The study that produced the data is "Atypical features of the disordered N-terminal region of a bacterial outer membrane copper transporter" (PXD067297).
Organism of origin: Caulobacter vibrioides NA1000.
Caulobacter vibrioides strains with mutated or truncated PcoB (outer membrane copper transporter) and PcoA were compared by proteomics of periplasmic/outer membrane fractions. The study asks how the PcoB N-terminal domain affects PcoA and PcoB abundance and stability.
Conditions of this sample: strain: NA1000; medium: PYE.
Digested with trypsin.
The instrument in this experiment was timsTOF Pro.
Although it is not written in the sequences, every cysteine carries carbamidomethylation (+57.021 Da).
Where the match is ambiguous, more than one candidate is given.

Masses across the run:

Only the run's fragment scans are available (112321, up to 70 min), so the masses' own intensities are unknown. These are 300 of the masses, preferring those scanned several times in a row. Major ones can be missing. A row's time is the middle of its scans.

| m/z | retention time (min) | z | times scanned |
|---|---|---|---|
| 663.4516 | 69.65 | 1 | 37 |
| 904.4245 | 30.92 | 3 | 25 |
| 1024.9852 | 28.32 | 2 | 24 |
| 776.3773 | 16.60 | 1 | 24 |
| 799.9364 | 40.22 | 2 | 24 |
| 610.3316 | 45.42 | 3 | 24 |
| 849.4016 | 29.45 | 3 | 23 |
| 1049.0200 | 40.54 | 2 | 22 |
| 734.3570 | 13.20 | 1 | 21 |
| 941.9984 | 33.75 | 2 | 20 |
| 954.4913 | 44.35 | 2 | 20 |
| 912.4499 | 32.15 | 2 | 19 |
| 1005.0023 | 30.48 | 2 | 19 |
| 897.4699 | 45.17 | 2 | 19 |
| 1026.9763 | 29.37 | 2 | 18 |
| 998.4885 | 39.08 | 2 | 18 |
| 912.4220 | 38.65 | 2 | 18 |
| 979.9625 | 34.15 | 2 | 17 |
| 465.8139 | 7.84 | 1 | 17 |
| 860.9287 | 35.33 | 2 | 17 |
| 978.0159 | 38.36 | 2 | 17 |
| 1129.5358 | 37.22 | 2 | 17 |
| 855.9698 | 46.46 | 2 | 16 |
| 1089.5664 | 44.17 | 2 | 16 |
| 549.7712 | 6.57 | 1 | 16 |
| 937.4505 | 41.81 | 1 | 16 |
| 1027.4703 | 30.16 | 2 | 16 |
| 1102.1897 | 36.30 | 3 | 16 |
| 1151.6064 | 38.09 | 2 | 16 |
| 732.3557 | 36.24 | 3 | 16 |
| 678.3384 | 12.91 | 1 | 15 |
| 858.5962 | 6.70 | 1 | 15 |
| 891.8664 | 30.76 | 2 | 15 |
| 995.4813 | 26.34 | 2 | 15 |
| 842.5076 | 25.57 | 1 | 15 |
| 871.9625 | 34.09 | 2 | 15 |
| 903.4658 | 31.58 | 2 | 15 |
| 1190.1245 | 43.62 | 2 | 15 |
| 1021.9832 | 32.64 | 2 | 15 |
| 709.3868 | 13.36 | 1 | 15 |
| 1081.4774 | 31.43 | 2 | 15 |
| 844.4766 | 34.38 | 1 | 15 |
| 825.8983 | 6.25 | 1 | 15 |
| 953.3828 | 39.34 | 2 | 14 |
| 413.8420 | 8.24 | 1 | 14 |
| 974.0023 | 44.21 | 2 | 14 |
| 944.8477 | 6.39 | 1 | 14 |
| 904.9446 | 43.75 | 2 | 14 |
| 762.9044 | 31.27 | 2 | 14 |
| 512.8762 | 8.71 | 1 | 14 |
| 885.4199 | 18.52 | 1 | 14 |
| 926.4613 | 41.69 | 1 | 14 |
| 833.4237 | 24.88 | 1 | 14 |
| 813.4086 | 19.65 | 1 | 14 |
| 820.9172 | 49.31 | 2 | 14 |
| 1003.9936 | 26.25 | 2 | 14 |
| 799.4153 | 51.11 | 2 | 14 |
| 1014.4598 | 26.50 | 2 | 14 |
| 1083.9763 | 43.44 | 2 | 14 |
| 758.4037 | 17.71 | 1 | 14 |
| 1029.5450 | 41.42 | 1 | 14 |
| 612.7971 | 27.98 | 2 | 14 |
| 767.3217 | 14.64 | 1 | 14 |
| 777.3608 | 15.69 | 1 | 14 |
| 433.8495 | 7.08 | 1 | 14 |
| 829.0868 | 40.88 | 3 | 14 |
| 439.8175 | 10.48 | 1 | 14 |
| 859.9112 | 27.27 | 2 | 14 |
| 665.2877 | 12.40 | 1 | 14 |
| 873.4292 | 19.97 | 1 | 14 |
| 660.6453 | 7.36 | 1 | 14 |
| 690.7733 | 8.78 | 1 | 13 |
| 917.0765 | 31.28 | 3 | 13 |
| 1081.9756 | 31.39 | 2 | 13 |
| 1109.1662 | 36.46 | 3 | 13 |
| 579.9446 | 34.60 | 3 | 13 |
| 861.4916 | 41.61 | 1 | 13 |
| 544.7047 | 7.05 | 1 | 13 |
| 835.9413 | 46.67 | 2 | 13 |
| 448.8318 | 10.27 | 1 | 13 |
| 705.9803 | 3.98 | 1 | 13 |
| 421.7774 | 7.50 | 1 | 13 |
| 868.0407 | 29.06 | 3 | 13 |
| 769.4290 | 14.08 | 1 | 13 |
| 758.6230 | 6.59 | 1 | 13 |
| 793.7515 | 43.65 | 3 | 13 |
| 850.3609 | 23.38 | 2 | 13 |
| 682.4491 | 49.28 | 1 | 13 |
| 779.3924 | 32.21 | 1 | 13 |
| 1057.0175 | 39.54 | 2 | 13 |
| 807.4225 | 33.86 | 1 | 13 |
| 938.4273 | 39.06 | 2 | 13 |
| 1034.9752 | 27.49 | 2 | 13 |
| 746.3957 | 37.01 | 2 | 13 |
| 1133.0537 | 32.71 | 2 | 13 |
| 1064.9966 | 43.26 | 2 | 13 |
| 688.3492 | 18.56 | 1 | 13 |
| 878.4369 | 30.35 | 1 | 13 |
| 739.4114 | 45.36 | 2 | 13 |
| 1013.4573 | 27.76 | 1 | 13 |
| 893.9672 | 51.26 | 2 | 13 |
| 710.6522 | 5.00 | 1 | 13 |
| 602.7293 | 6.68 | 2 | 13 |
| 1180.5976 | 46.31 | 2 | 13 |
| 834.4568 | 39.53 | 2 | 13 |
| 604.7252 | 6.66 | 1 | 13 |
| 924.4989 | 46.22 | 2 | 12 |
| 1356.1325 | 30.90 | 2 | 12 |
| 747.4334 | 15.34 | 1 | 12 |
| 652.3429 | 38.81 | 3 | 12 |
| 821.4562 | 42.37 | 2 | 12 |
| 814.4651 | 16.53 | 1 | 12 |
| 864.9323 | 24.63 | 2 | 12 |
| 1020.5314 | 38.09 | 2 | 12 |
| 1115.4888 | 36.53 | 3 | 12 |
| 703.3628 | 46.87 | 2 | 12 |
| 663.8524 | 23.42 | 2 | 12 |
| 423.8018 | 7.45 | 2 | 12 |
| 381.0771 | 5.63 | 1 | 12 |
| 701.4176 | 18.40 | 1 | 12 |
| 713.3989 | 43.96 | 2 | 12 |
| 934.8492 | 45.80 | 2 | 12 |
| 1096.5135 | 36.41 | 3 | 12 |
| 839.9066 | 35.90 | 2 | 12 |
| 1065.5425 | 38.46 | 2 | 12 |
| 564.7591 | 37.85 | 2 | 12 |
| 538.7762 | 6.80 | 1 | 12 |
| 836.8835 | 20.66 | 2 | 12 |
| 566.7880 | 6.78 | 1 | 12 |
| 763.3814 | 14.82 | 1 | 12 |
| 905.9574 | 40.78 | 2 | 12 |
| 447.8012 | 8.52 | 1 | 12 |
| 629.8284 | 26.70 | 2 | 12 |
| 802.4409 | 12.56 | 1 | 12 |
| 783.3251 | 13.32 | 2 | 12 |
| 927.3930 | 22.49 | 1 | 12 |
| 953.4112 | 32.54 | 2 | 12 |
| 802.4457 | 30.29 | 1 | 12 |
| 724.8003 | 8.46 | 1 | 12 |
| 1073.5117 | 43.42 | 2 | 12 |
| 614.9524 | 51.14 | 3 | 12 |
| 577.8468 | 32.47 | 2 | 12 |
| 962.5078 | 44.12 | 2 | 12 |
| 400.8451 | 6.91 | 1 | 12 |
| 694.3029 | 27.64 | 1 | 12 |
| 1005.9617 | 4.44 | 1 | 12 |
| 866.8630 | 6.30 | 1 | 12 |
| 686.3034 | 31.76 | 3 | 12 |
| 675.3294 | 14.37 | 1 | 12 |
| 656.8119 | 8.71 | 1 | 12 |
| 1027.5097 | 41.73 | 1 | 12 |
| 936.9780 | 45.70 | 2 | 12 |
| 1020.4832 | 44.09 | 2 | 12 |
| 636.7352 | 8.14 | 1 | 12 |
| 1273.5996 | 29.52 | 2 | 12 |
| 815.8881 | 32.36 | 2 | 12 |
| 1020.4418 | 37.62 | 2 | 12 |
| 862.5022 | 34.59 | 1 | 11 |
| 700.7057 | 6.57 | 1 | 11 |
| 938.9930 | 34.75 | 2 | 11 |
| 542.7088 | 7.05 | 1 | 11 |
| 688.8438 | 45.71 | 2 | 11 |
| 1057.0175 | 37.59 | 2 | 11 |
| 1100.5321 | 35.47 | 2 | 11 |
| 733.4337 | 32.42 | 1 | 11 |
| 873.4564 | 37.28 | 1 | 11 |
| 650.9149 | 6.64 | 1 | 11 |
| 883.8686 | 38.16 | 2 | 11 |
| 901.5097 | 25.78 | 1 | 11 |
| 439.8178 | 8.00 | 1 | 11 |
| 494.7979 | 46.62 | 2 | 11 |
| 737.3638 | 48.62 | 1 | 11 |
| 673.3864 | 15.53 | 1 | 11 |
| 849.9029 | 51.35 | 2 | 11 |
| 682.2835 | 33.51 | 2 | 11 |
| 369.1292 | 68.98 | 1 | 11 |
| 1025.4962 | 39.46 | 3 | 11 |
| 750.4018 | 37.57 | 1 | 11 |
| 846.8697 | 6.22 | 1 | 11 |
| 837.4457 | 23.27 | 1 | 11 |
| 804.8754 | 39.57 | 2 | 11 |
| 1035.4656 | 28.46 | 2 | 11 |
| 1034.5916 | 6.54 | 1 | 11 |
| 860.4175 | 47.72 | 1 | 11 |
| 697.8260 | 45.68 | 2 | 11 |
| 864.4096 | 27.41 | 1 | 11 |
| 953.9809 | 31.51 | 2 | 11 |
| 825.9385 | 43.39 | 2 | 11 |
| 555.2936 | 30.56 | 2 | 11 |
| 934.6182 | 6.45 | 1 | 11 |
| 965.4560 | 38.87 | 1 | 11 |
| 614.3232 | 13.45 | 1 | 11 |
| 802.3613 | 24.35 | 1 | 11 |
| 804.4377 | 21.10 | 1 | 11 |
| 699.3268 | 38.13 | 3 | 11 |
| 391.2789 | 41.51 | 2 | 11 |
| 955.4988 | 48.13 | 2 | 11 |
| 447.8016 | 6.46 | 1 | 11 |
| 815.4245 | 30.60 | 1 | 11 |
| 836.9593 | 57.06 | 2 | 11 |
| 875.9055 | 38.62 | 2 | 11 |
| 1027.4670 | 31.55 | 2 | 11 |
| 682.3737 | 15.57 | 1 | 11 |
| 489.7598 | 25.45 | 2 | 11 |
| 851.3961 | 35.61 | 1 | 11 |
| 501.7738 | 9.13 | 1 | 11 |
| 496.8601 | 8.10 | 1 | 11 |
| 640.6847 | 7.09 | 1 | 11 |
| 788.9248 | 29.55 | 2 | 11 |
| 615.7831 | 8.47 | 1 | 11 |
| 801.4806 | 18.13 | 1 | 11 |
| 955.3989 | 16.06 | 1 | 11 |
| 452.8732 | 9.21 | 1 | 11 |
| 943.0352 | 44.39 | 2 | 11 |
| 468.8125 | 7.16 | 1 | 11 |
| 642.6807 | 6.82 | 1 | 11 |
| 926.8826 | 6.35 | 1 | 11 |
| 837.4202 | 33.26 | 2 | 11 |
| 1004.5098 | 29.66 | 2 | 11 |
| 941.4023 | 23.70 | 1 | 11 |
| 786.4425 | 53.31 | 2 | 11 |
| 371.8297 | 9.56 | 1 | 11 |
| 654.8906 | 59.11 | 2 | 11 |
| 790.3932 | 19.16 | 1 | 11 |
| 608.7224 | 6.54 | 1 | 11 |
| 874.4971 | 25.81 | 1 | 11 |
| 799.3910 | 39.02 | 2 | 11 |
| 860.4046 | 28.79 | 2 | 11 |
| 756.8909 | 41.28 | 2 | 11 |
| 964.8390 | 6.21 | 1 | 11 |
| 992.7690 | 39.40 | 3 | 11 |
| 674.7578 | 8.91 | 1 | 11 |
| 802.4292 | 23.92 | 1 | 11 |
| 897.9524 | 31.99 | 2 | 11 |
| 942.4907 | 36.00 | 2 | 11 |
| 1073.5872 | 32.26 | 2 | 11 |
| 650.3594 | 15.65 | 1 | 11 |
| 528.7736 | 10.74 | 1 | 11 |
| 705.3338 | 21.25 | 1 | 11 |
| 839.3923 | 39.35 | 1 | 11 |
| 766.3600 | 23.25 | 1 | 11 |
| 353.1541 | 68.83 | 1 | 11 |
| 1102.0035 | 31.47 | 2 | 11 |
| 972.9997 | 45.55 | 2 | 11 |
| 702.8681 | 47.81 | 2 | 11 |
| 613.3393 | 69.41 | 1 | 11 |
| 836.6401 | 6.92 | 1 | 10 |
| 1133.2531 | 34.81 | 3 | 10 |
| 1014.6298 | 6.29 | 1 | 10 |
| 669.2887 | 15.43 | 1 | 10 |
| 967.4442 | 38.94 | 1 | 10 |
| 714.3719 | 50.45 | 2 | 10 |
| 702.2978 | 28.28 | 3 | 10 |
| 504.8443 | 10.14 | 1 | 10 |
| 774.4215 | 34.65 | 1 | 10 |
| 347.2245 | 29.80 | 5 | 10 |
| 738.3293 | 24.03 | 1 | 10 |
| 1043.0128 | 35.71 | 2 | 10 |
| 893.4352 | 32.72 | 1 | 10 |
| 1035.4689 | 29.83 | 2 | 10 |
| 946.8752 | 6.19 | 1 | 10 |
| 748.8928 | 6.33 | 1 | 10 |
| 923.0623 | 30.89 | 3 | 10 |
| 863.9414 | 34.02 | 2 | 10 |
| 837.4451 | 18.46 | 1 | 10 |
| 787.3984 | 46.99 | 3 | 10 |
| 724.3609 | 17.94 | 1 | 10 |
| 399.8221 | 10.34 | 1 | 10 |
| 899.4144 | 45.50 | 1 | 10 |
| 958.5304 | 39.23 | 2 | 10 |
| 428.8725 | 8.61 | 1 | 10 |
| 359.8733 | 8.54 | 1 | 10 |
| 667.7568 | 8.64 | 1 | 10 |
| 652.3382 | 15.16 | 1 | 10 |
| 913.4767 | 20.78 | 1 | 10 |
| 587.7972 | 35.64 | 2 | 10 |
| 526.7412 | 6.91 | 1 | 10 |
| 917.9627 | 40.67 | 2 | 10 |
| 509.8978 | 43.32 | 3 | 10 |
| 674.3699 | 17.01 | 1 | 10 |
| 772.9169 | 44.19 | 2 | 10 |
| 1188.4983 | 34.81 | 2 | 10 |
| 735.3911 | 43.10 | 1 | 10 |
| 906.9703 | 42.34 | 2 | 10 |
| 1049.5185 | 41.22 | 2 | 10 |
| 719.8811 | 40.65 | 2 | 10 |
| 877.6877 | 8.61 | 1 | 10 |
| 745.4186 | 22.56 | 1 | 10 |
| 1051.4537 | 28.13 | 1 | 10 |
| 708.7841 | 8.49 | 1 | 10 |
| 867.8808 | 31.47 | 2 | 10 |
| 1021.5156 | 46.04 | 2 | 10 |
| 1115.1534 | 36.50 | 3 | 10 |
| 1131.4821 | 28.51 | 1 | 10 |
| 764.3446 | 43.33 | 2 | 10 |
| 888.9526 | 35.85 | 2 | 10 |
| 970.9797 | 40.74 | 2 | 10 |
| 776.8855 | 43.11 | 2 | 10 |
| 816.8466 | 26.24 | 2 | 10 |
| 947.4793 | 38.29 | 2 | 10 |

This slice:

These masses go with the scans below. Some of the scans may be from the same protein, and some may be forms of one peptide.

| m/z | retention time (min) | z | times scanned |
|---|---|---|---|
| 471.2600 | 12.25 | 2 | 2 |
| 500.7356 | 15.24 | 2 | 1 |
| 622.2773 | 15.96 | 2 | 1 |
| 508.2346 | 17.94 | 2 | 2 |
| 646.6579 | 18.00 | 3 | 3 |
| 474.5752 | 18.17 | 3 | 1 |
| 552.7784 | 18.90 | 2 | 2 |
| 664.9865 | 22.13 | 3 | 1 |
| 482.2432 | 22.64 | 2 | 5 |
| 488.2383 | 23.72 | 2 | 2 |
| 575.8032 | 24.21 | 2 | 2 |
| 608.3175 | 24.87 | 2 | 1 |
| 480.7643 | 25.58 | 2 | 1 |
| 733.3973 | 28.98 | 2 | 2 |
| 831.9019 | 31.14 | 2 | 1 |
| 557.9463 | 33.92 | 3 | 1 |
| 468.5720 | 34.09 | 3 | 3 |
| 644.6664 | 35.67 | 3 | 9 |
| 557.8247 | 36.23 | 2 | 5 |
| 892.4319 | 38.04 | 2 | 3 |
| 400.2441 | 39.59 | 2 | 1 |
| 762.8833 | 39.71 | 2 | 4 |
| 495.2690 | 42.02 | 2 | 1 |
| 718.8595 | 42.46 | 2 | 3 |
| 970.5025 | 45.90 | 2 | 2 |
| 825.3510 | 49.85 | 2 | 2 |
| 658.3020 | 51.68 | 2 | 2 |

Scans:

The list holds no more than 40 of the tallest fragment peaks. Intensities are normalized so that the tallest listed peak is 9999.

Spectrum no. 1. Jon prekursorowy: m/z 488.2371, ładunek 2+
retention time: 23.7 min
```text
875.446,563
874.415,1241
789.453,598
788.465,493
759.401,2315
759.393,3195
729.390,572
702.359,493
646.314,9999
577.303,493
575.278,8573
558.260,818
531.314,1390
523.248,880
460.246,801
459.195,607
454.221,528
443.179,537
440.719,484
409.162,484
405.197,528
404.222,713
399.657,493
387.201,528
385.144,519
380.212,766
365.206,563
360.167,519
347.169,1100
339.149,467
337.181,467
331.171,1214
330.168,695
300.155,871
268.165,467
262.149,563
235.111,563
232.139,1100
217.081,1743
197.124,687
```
Sequences that fit:
1) TDLADIDGR (high)
Protein: Coproporphyrinogen-III oxidase (hemN, A0A0H3C9G8)
Marked peaks:
b2	217.08
y2	232.14
int(DLA)	300.16
b3	330.17
y3	347.17
y4	460.25
y5-NH3	558.26
y5	575.28
y6	646.31
y7	759.40
y8	874.42

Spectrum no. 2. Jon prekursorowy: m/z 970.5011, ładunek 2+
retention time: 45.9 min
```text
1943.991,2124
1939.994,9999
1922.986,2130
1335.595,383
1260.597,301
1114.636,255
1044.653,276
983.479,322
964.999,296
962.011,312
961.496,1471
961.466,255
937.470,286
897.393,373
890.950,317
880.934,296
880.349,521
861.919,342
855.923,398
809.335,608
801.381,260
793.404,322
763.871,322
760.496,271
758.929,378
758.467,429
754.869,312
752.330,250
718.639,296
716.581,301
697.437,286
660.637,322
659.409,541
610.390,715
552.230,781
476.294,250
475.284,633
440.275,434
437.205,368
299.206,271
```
Sequences that fit:
1) QPIDDGAEAGDIVAIAGLSK (fairly high)
Protein: Large ribosomal subunit assembly factor BipA (bipA, A0A0H3C6J8)
Marked peaks:
b4-NH3	437.21
y5	475.28
b5-NH3	552.23
y7	659.41
y8	758.47
b8-NH3	809.34
b9-NH3	880.35
b9	897.39
precursor-H2O^2	961.50
y12	1114.64
b14-NH3	1335.60
precursor	1939.99

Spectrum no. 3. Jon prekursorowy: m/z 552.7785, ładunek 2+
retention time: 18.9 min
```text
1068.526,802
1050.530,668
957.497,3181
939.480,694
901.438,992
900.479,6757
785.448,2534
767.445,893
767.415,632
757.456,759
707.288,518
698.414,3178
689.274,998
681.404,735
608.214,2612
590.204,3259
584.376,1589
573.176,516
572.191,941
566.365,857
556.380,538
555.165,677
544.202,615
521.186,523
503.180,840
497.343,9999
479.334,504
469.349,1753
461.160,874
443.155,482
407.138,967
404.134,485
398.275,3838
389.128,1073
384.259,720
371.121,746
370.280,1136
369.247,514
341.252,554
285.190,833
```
Sequences that fit:
1) KGVLVSNSDGE (high)
Protein: Large ribosomal subunit assembly factor BipA (bipA, A0A0H3C6J8)
Marked peaks:
b3	285.19
int(GVLV)	369.25
a4	370.28
y4-H2O	389.13
b4	398.28
y4	407.14
a5	469.35
b5-H2O	479.33
b5	497.34
y5-H2O	503.18
y5	521.19
a6	556.38
b6-H2O	566.37
b6	584.38
y6-H2O	590.20
y6	608.21
y7-H2O	689.27
b7	698.41
y7	707.29
a8	757.46
b8-H2O	767.45
b8	785.45
b9	900.48
y9-H2O	901.44
b10-H2O	939.48
b10	957.50

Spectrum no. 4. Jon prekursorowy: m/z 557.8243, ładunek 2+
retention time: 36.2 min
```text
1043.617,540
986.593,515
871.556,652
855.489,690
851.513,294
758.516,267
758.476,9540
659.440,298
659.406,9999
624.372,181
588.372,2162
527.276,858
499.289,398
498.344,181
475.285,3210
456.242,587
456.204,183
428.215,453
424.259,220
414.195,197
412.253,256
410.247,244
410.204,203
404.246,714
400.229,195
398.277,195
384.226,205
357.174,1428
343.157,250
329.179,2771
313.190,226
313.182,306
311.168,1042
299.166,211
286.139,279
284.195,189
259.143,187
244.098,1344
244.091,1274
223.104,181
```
Against scan 2, the neutral mass is about 825.35 Da lighter. Shared peaks include that scan's y5, y7 and y8.
Sequences that fit:
1) AGDIVAIAGLSK (high)
Protein: Large ribosomal subunit assembly factor BipA (bipA, A0A0H3C6J8)
Marked peaks:
b3	244.09
int(IVA)	284.20
int(GDI)	286.14
a4	329.18
b4	357.17
y4	404.25
b5	456.24
y5	475.29
b6	527.28
y6	588.37
y7	659.41
y8	758.48
y9	871.56
y10	986.59
y11	1043.62

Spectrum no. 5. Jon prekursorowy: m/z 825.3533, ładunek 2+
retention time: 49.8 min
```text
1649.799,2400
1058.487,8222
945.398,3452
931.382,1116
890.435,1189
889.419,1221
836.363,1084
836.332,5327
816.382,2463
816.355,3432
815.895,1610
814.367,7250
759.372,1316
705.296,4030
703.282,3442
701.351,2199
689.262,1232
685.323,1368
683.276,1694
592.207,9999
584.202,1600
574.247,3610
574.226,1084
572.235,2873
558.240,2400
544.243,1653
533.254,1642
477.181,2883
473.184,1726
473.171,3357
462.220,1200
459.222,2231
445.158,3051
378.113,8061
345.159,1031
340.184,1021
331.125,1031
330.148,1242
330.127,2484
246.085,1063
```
Sequences that fit:
1) LEPMEDVMIDVDDE (fairly high)
Protein: Large ribosomal subunit assembly factor BipA (bipA, A0A0H3C6J8)
Marked peaks:
int(DVD)	330.13
b3	340.18
y3	378.11
int(DVDD)	445.16
int(DVMI)	459.22
int(PMED)	473.17
y4	477.18
int(PMEDV)	572.24
y5	592.21
int(PMEDVM)	703.28
y6	705.30
b7	814.37
y7	836.33
b8	945.40
b9	1058.49

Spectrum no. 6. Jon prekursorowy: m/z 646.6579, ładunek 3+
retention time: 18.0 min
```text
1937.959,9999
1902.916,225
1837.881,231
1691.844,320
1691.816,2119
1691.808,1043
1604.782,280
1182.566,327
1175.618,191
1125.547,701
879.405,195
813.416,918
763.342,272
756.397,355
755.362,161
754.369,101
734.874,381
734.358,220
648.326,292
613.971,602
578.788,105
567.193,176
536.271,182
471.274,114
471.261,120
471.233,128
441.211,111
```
Sequences that fit:
1) VFSHYEPHKGPIDQQR (high)
Protein: Large ribosomal subunit assembly factor BipA (bipA, A0A0H3C6J8)
Marked peaks:
b4	471.23
y8^2	471.26
y12^2	734.36
b13^2	754.37
y6	756.40
b6	763.34
y7	813.42
b9	1125.55
y10	1175.62
b10	1182.57
y13	1604.78
y14	1691.82
precursor	1937.96

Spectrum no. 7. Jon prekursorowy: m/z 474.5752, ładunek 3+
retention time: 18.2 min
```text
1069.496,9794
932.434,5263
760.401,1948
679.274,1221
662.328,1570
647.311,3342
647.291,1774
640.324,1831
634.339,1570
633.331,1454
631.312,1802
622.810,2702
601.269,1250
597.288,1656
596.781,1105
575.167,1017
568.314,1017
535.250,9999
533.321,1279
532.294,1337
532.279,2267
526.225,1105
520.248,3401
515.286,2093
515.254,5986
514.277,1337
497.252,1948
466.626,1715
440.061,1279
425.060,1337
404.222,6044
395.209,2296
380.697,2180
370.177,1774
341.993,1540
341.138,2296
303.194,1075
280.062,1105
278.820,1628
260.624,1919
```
Sequences that fit:
1) AAPIHGDLDQTQR (high)
Protein: DEAD-box ATP-dependent RNA helicase RhpA (rhlB, A0A0H3C8I9)
Marked peaks:
y6^2	380.70
y3	404.22
y4-H2O	514.28
y4-NH3	515.25
int(PIHGD)	520.25
y4	532.28
y9^2	535.25
y11-H2O^2	631.31
int(PIHGDL)	633.33
y11^2	640.32
y5	647.31
b7	662.33
y6	760.40
y8	932.43
y9	1069.50

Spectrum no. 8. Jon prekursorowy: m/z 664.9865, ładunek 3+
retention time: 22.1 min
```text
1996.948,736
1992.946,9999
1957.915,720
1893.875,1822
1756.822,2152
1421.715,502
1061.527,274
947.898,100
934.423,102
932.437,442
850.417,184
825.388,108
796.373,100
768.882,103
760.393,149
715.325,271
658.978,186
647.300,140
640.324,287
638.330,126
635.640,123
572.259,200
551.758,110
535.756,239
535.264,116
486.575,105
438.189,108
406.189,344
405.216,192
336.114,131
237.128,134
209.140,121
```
Against scan 7, the neutral mass is about 571.23 Da heavier. The peaks in common include that scan's y5, y6, y8 and y11^2.
Sequences that fit:
1) VHGYDAAPIHGDLDQTQR (high)
Protein: DEAD-box ATP-dependent RNA helicase RhpA (rhlB, A0A0H3C8I9)
Marked peaks:
a2	209.14
b8^2	406.19
y9^2	535.26
y11^2	640.32
y5	647.30
precursor-H2O^3	658.98
y6	760.39
y14^2	768.88
y15^2	850.42
y8	932.44
b10	1061.53
y13	1421.72
y16	1756.82
y17	1893.88
precursor	1992.95

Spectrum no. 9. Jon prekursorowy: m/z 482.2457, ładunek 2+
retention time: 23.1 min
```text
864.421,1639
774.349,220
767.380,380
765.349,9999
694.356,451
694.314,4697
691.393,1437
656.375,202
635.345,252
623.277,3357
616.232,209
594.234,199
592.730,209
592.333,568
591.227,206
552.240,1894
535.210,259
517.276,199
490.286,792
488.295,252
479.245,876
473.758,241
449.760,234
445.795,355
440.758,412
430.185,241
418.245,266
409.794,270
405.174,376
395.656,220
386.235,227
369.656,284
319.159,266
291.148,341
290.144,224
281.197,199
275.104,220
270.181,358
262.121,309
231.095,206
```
Sequences that fit:
1) VVAAAFDDR (high)
Protein: Coproporphyrinogen-III oxidase (hemN, A0A0H3C9G8)
Marked peaks:
b3	270.18
y2	290.14
y3	405.17
y4-NH3	535.21
y4	552.24
y5	623.28
y6	694.31
y7	765.35
y8	864.42

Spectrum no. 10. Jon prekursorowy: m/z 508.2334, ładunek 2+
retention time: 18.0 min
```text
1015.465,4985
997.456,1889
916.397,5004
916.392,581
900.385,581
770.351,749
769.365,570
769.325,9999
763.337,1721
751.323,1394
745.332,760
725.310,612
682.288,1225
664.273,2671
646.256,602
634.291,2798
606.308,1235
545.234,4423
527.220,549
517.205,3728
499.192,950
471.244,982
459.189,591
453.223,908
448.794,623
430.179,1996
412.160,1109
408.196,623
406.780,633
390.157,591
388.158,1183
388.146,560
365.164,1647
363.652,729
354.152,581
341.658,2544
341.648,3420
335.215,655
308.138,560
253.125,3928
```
Compared with scan 6, this peptide measures about 922.50 Da lighter. Shared peaks include that scan's b4 and b6. Shifted by that mass: that scan's y10 to 253.13 (y2 here), y13 to 682.29 (y5 here), y14 to 769.33 (y6 here).
Sequences that fit:
1) VFSHYEPH (high)
Protein: Large ribosomal subunit assembly factor BipA (bipA, A0A0H3C6J8)
Marked peaks:
y2	253.13
y5^2	341.65
int(SHY)	388.16
b4-H2O	453.22
b4	471.24
int(SHYE)	517.21
y4-H2O	527.22
y4	545.23
b5	634.29
y5-H2O	664.27
y5	682.29
b6-H2O	745.33
y6-H2O	751.32
b6	763.34
y6	769.33
y7	916.40
precursor	1015.47

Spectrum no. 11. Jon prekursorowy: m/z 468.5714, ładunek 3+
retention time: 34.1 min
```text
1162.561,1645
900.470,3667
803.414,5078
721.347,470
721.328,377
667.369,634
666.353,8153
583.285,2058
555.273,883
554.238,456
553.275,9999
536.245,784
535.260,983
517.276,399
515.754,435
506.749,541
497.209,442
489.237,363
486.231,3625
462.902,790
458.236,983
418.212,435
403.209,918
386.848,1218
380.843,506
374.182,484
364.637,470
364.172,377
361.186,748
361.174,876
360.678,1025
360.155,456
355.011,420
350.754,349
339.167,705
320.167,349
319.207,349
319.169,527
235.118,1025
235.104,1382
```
Sequences that fit:
1) QLDFPHIYASGR (high)
Protein: Large ribosomal subunit assembly factor BipA (bipA, A0A0H3C6J8)
Marked peaks:
int(PH)	235.12
y3	319.17
b3-H2O	339.17
int(DFP)	360.16
b6-H2O^2	360.68
b6-NH3^2	361.17
precursor-NH3^3	462.90
b4-H2O	486.23
y9-NH3^2	515.75
y5-H2O	535.26
y5-NH3	536.25
y5	553.28
b5-H2O	583.29
y6	666.35
b6-NH3	721.33
y7	803.41
y8	900.47
y10	1162.56

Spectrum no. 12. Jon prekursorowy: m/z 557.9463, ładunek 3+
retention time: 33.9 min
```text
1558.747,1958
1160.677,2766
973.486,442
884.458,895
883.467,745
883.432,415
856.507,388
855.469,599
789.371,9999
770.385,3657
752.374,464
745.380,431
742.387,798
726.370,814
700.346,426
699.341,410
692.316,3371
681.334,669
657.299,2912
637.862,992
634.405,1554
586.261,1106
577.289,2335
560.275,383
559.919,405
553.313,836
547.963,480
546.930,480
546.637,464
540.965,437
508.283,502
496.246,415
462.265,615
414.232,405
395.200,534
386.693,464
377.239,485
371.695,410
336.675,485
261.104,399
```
Sequences that fit:
1) IGLDHYALPDDSLSR (high)
Protein: Coproporphyrinogen-III oxidase (hemN, A0A0H3C9G8)
Marked peaks:
y4	462.27
y5-NH3	560.28
y5	577.29
b6-H2O	681.33
y6	692.32
b6	699.34
a7	742.39
b7-H2O	752.37
b7	770.39
y7	789.37
a8	855.47
b8	883.47
y8-H2O	884.46
y9	973.49
y14	1558.75

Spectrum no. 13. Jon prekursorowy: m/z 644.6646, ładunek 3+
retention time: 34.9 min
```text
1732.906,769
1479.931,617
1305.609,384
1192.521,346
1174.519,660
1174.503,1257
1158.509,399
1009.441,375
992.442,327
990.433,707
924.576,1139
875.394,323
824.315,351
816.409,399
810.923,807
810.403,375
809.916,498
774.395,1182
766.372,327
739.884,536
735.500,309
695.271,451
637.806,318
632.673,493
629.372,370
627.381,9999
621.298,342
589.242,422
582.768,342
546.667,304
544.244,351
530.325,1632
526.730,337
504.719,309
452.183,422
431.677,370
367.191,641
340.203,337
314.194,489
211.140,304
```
Sequences that fit:
1) EAIAAGHDQDPSIPLELR (fairly high)
Protein: DUF924 domain-containing protein (CCNA_02206, A0A0H3CA39)
Marked peaks:
y5^2	314.19
b4-H2O	367.19
b10^2	504.72
y4	530.33
b11-H2O^2	544.24
y5	627.38
y14^2	774.40
y15^2	809.92
b9-H2O	875.39
b10-H2O	990.43
b12-H2O	1174.52
b12	1192.52
b13	1305.61

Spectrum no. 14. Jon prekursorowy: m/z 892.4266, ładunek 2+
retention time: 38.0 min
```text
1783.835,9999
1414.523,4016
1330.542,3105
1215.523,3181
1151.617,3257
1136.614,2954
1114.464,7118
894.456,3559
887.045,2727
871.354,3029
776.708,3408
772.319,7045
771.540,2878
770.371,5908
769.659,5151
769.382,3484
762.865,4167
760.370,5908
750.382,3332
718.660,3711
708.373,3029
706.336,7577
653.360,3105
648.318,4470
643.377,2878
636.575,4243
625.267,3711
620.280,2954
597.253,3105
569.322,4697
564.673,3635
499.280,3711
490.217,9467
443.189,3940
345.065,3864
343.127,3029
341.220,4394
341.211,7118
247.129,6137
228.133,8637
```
Sequences that fit:
1) INIIDTPGHADFGGEVE (fairly high)
Protein: Large ribosomal subunit assembly factor BipA (bipA, A0A0H3C6J8)
Marked peaks:
b2	228.13
y2	247.13
b3	341.22
y5	490.22
b5	569.32
int(PGHADF)	625.27
b6-NH3	653.36
b15-H2O^2	760.37
b15^2	769.38
y11	1114.46
y12	1215.52
y13	1330.54
precursor	1783.84

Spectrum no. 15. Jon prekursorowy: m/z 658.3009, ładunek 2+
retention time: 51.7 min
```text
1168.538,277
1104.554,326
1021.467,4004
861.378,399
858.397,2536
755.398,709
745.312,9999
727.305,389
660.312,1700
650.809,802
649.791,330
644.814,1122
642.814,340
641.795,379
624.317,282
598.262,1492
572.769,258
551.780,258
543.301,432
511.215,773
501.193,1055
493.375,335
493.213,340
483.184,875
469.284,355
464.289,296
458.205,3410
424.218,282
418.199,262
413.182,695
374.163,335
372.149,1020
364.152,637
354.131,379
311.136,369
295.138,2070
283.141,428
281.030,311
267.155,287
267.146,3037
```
Sequences that fit:
1) FFYLPFEHSE (high)
Protein: DUF924 domain-containing protein (CCNA_02206, A0A0H3CA39)
Marked peaks:
a2	267.15
int(FY-CO)	283.14
b2	295.14
int(FY)	311.14
y6-H2O^2	364.15
y3	372.15
int(FYL)	424.22
b3	458.21
y4-H2O	483.18
y4	501.19
int(PFEHS)	598.26
precursor-NH3^2	649.79
y6-H2O	727.31
y6	745.31
y7	858.40
y8	1021.47
b9	1168.54

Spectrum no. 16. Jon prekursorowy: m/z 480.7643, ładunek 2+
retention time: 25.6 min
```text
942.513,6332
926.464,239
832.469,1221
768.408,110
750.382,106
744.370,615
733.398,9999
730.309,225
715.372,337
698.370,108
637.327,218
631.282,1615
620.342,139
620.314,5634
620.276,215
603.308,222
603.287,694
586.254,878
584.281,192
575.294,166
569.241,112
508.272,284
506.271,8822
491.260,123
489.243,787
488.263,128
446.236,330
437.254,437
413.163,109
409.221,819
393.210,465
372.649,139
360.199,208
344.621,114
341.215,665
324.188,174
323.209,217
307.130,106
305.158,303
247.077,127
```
Sequences that fit:
1) QVLNPSFR (high)
Protein: Large ribosomal subunit assembly factor BipA (bipA, A0A0H3C6J8)
Marked peaks:
y2-NH3	305.16
b3-H2O	323.21
b3-NH3	324.19
b3	341.22
y3	409.22
b4-H2O	437.25
y4-H2O	488.26
y4-NH3	489.24
y4	506.27
y5-NH3	603.29
y5	620.31
y6	733.40
b7-H2O	768.41
y7	832.47

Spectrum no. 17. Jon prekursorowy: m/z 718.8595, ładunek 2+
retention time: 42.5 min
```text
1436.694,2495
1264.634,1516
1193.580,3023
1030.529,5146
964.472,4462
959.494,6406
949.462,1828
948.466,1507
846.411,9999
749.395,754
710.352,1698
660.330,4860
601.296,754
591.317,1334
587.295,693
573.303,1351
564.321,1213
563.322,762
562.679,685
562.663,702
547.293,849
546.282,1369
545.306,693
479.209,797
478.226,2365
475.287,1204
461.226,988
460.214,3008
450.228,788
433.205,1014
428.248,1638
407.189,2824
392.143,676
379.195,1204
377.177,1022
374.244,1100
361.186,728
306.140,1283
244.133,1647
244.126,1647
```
Sequences that fit:
1) TAAYALWNLEER (high)
Protein: Large ribosomal subunit assembly factor BipA (bipA, A0A0H3C6J8)
Marked peaks:
b3	244.13
a4	379.20
b4	407.19
y3	433.21
b5-H2O	460.21
b5	478.23
y4	546.28
a6	563.32
b6-H2O	573.30
b6	591.32
y5	660.33
precursor-NH3^2	710.35
y6	846.41
y7	959.49
y8	1030.53
y9	1193.58
y10	1264.63

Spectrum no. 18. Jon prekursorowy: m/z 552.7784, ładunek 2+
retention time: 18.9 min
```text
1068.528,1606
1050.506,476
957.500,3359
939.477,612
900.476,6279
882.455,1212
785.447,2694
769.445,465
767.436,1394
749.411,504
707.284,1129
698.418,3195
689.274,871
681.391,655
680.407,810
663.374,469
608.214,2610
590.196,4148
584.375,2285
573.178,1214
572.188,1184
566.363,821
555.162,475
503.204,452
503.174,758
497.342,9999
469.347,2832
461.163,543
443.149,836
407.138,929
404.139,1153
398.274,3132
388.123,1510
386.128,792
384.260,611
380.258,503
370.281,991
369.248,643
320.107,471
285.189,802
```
Same precursor as scan 3 and at about the same time. Shared peaks include scan 3's b6, b7, b8, b9, b10, y4, y6 and y7.
Sequences that fit:
1) KGVLVSNSDGE (high)
Protein: Large ribosomal subunit assembly factor BipA (bipA, A0A0H3C6J8)
Marked peaks:
b3	285.19
y3	320.11
int(GVLV)	369.25
a4	370.28
b4	398.27
int(SNSD)	404.14
y4	407.14
a5	469.35
b5	497.34
y5-H2O	503.17
b6-H2O	566.36
b6	584.38
y6-H2O	590.20
y6	608.21
b7-H2O	680.41
b7-NH3	681.39
y7-H2O	689.27
b7	698.42
y7	707.28
b8-H2O	767.44
b8	785.45
b9-H2O	882.46
b9	900.48
b10-H2O	939.48
b10	957.50

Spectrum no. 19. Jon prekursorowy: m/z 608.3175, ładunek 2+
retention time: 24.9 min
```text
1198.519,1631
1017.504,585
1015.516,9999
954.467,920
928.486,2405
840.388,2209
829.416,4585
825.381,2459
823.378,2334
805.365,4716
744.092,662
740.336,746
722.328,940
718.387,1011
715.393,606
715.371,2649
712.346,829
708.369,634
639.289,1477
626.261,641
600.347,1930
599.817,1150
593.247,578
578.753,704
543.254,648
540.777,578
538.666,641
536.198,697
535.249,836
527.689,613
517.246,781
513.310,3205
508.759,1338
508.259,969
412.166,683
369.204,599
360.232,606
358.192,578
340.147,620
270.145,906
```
Sequences that fit:
1) TVSVNDSPLAGR (high)
Protein: Large ribosomal subunit assembly factor BipA (bipA, A0A0H3C6J8)
Marked peaks:
b3-H2O	270.15
y7^2	358.19
y10^2	508.26
y5	513.31
y6	600.35
y7	715.37
y8	829.42
y9	928.49
y10	1015.52

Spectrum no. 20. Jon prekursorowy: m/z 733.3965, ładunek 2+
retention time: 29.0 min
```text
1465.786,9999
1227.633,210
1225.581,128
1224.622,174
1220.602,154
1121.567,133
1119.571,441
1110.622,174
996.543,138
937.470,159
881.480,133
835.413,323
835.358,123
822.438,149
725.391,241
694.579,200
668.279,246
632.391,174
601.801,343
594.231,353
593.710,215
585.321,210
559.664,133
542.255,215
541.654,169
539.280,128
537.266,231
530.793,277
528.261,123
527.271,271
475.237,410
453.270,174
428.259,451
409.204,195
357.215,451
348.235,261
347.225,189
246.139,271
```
Sequences that fit:
1) KLDLDYSNAVTVK (high)
Protein: DEAD-box ATP-dependent RNA helicase RhpA (rhlB, A0A0H3C8I9)
Marked peaks:
y3	347.23
b3	357.22
b7-H2O^2	409.20
b4-NH3	453.27
b8^2	475.24
b5	585.32
b11-H2O^2	601.80
b7	835.41
y8	881.48
b10	1119.57
b11	1220.60
y11	1224.62
precursor	1465.79

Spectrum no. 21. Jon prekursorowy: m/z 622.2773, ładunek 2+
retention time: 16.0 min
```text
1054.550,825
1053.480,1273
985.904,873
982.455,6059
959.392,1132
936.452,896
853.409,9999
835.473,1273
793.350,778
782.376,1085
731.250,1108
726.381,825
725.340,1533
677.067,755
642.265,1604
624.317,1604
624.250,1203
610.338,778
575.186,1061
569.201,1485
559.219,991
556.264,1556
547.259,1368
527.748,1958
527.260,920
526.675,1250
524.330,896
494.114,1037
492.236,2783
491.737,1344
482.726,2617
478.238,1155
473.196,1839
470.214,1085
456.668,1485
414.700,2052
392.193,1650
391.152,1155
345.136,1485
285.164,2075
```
Sequences that fit:
1) RQPIDDGAEAGD (high)
Protein: Large ribosomal subunit assembly factor BipA (bipA, A0A0H3C6J8)
Marked peaks:
b2	285.16
y4	391.15
b9-H2O^2	482.73
b9^2	491.74
b10^2	527.26
b11-NH3^2	547.26
b5	610.34
y8-H2O	731.25
b7	782.38
b8	853.41
y10	959.39
b9	982.46
b10	1053.48

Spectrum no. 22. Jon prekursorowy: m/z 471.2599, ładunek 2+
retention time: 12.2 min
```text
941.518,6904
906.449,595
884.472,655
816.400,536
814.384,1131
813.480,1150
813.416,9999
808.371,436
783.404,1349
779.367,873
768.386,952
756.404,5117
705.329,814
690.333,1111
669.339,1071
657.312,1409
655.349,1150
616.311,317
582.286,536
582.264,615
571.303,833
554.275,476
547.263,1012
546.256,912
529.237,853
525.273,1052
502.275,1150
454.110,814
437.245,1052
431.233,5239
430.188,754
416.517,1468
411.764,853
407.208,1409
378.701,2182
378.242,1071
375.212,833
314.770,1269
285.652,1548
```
Sequences that fit:
1) KGPIDQQR (fairly high)
Protein: Large ribosomal subunit assembly factor BipA (bipA, A0A0H3C6J8)
Marked peaks:
b4-H2O	378.24
y6^2	378.70
y7^2	407.21
y3	431.23
y4-NH3	529.24
y4	546.26
int(PIDQQ)	582.29
y6	756.40
y7	813.42

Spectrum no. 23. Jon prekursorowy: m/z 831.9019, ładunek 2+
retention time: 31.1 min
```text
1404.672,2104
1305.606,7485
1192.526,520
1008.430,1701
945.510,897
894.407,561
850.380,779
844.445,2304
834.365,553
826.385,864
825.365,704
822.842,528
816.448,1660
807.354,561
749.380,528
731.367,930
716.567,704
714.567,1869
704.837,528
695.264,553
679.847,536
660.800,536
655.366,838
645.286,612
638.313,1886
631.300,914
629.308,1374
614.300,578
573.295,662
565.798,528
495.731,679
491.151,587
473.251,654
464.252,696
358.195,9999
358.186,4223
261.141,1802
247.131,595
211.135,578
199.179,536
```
Compared with scan 13, the neutral mass is about 269.18 Da lighter. Recurring here: that scan's b12 and b13. Shifted by that mass: that scan's y4 to 261.14 (y2 here), y5 to 358.20 (y3 here).
Sequences that fit:
1) EAIAAGHDQDPSIPLE (low)
Protein: DUF924 domain-containing protein (CCNA_02206, A0A0H3CA39), if the peptide is right
Marked peaks:
y2	261.14
y3	358.20
y12-NH3^2	631.30
y6	655.37
b15-H2O^2	749.38
b10	1008.43
b12	1192.53
b13	1305.61

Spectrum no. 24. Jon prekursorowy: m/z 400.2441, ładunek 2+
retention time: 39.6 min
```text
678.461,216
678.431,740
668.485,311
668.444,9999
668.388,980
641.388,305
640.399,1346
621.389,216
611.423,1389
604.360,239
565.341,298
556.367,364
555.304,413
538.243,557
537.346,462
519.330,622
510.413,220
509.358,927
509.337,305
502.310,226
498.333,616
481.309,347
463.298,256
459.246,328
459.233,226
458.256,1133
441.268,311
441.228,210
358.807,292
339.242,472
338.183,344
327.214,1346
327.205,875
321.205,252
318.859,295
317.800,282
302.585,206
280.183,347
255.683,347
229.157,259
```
Sequences that fit:
1) MGLRPIL (high)
Protein: Large ribosomal subunit assembly factor BipA (bipA, A0A0H3C6J8)
Marked peaks:
int(GLR)	327.21
b4-NH3	441.23
b4	458.26
y4-NH3	481.31
y4	498.33
b5	555.30
y5	611.42
b6	668.39
y6	668.44

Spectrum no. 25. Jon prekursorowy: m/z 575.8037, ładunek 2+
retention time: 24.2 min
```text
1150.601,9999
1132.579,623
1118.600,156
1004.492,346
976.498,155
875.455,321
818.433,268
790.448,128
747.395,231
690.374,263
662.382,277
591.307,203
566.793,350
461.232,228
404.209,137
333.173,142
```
Sequences that fit:
1) RGVMFVGAGEK (high)
Protein: Large ribosomal subunit assembly factor BipA (bipA, A0A0H3C6J8)
Marked peaks:
y3	333.17
y4	404.21
y5	461.23
precursor-H2O^2	566.79
b5	591.31
a6	662.38
b6	690.37
b7	747.40
b8	818.43
b9	875.46
y10-H2O	976.50
b10	1004.49
precursor	1150.60

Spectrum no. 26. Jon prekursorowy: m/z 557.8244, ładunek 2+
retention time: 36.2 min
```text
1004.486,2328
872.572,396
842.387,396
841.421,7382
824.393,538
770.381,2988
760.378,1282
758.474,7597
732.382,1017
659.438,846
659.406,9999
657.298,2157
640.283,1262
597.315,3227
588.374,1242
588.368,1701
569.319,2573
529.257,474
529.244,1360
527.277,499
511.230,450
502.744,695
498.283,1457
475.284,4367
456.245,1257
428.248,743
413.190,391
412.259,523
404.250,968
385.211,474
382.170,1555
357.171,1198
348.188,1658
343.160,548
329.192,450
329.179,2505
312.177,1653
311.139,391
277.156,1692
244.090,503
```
The same precursor as scan 4 and at about the same time. Shared peaks include that scan's b4, b5, b6, y4, y5, y6, y7 and y8.
Sequences that fit:
1) AGDIVAIAGLSK (high)
Protein: Large ribosomal subunit assembly factor BipA (bipA, A0A0H3C6J8)
Marked peaks:
b3	244.09
a4	329.18
b4	357.17
y4	404.25
a5	428.25
b5	456.25
y5	475.28
b6	527.28
y6	588.37
y7	659.41
y8	758.47

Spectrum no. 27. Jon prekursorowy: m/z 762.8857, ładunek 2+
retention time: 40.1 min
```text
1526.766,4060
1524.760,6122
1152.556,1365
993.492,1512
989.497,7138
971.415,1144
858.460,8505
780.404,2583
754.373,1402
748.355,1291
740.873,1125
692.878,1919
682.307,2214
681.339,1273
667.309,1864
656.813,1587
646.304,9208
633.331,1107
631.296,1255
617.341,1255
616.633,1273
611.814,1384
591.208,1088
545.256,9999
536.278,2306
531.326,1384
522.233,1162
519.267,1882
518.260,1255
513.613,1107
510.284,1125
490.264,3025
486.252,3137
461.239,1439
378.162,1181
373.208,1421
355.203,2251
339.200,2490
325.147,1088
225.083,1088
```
Sequences that fit:
1) TGITYMLVTPADDK (fairly high)
Protein: DEAD-box ATP-dependent RNA helicase RhpA (rhlB, A0A0H3C8I9)
Marked peaks:
b4-H2O	355.20
b4	373.21
y9-H2O^2	486.25
b5-H2O	518.26
b5	536.28
y5	545.26
y6	646.30
b6	667.31
precursor-NH3^2	754.37
b7	780.40
y8	858.46
y9	989.50
y10	1152.56
precursor	1524.76

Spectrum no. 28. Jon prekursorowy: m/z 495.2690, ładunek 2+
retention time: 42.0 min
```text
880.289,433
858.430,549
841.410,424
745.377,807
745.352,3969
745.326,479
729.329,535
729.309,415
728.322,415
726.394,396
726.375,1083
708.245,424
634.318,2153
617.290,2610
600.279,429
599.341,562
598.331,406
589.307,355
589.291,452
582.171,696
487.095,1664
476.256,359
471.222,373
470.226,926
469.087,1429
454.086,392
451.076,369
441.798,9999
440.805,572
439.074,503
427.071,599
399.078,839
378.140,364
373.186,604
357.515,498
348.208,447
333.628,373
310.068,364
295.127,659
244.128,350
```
Sequences that fit:
1) KDEPFQIL (fairly high)
Protein: Large ribosomal subunit assembly factor BipA (bipA, A0A0H3C6J8)
Marked peaks:
b2	244.13
b6^2	373.19
b4	470.23
b5	617.29
b6-NH3	728.32
b6	745.35
b7-NH3	841.41
b7	858.43

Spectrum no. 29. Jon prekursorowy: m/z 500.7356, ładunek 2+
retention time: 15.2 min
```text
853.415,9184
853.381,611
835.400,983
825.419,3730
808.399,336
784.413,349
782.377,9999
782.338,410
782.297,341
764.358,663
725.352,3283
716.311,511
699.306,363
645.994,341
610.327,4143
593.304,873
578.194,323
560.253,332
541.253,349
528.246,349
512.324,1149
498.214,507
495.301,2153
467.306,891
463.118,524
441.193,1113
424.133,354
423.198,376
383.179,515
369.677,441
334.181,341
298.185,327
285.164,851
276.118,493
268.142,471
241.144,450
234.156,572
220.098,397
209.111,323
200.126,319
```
Relative to scan 21, the neutral mass is about 243.08 Da lighter. Shared peaks include scan 21's b2, b5, b7 and b8. Shifted by that mass: that scan's y10 to 716.31 (y7 here).
Sequences that fit:
1) RQPIDDGAE (high)
Protein: Large ribosomal subunit assembly factor BipA (bipA, A0A0H3C6J8)
Marked peaks:
b2-NH3	268.14
y3	276.12
b2	285.16
b7-NH3^2	383.18
int(PIDD)	441.19
a4	467.31
b4	495.30
int(PIDDG)	498.21
b5-NH3	593.30
b5	610.33
y7	716.31
b6	725.35
b7-H2O	764.36
b7	782.38
a8	825.42
b8-H2O	835.40
b8	853.42

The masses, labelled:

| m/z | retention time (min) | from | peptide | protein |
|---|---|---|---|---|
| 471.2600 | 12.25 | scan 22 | KGPIDQQR | bipA |
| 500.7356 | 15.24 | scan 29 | RQPIDDGAE | bipA |
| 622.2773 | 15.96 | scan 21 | RQPIDDGAEAGD | bipA |
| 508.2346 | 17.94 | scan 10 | VFSHYEPH | bipA |
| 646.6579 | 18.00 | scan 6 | VFSHYEPHKGPIDQQR | bipA |
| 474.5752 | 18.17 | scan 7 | AAPIHGDLDQTQR | rhlB |
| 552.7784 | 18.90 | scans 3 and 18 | KGVLVSNSDGE | bipA |
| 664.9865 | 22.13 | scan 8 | VHGYDAAPIHGDLDQTQR | rhlB |
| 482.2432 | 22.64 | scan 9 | VVAAAFDDR | hemN |
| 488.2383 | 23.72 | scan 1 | TDLADIDGR | hemN |
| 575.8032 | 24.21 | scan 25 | RGVMFVGAGEK | bipA |
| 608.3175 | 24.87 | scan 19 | TVSVNDSPLAGR | bipA |
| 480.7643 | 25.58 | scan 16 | QVLNPSFR | bipA |
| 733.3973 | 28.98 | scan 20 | KLDLDYSNAVTVK | rhlB |
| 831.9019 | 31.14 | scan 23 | EAIAAGHDQDPSIPLE (uncertain) | DUF924 domain-containing protein (A0A0H3CA39), if the peptide is right |
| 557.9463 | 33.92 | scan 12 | IGLDHYALPDDSLSR | hemN |
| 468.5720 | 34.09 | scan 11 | QLDFPHIYASGR | bipA |
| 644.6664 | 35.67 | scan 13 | EAIAAGHDQDPSIPLELR | DUF924 domain-containing protein (A0A0H3CA39) |
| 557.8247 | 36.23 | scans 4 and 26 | AGDIVAIAGLSK | bipA |
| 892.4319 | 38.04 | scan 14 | INIIDTPGHADFGGEVE | bipA |
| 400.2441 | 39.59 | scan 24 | MGLRPIL | bipA |
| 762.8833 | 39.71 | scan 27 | TGITYMLVTPADDK | rhlB |
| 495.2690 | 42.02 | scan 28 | KDEPFQIL | bipA |
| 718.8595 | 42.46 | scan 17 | TAAYALWNLEER | bipA |
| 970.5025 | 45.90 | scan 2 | QPIDDGAEAGDIVAIAGLSK | bipA |
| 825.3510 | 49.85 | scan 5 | LEPMEDVMIDVDDE | bipA |
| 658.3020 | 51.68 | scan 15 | FFYLPFEHSE | DUF924 domain-containing protein (A0A0H3CA39) |

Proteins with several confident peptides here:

- Scans 1, 9 and 12: 3 peptides of Coproporphyrinogen-III oxidase (hemN, A0A0H3C9G8). These scans cover residues 258-266, 285-299 and 434-442 of its 454 residues.
- Scans 2, 3, 4, 5, 6, 10, 11, 14, 16, 17, 18, 19, 21, 22, 24, 25, 26, 28 and 29: 17 peptides of Large ribosomal subunit assembly factor BipA (bipA, A0A0H3C6J8). These scans cover residues 72-88, 121-127, 159-170, 205-212, 267-287, 316-327, 404-417, 475-523 and 596-603 of its 610 residues.
- Scans 7, 8, 20 and 27: 4 peptides of DEAD-box ATP-dependent RNA helicase RhpA (rhlB, A0A0H3C8I9). These scans cover residues 268-285, 343-356 and 373-385 of its 517 residues.
- Scans 13 and 15: 2 peptides of DUF924 domain-containing protein (CCNA_02206, A0A0H3CA39). These scans cover residues 92-109 and 111-120 of its 187 residues. Scan 23 may belong here too.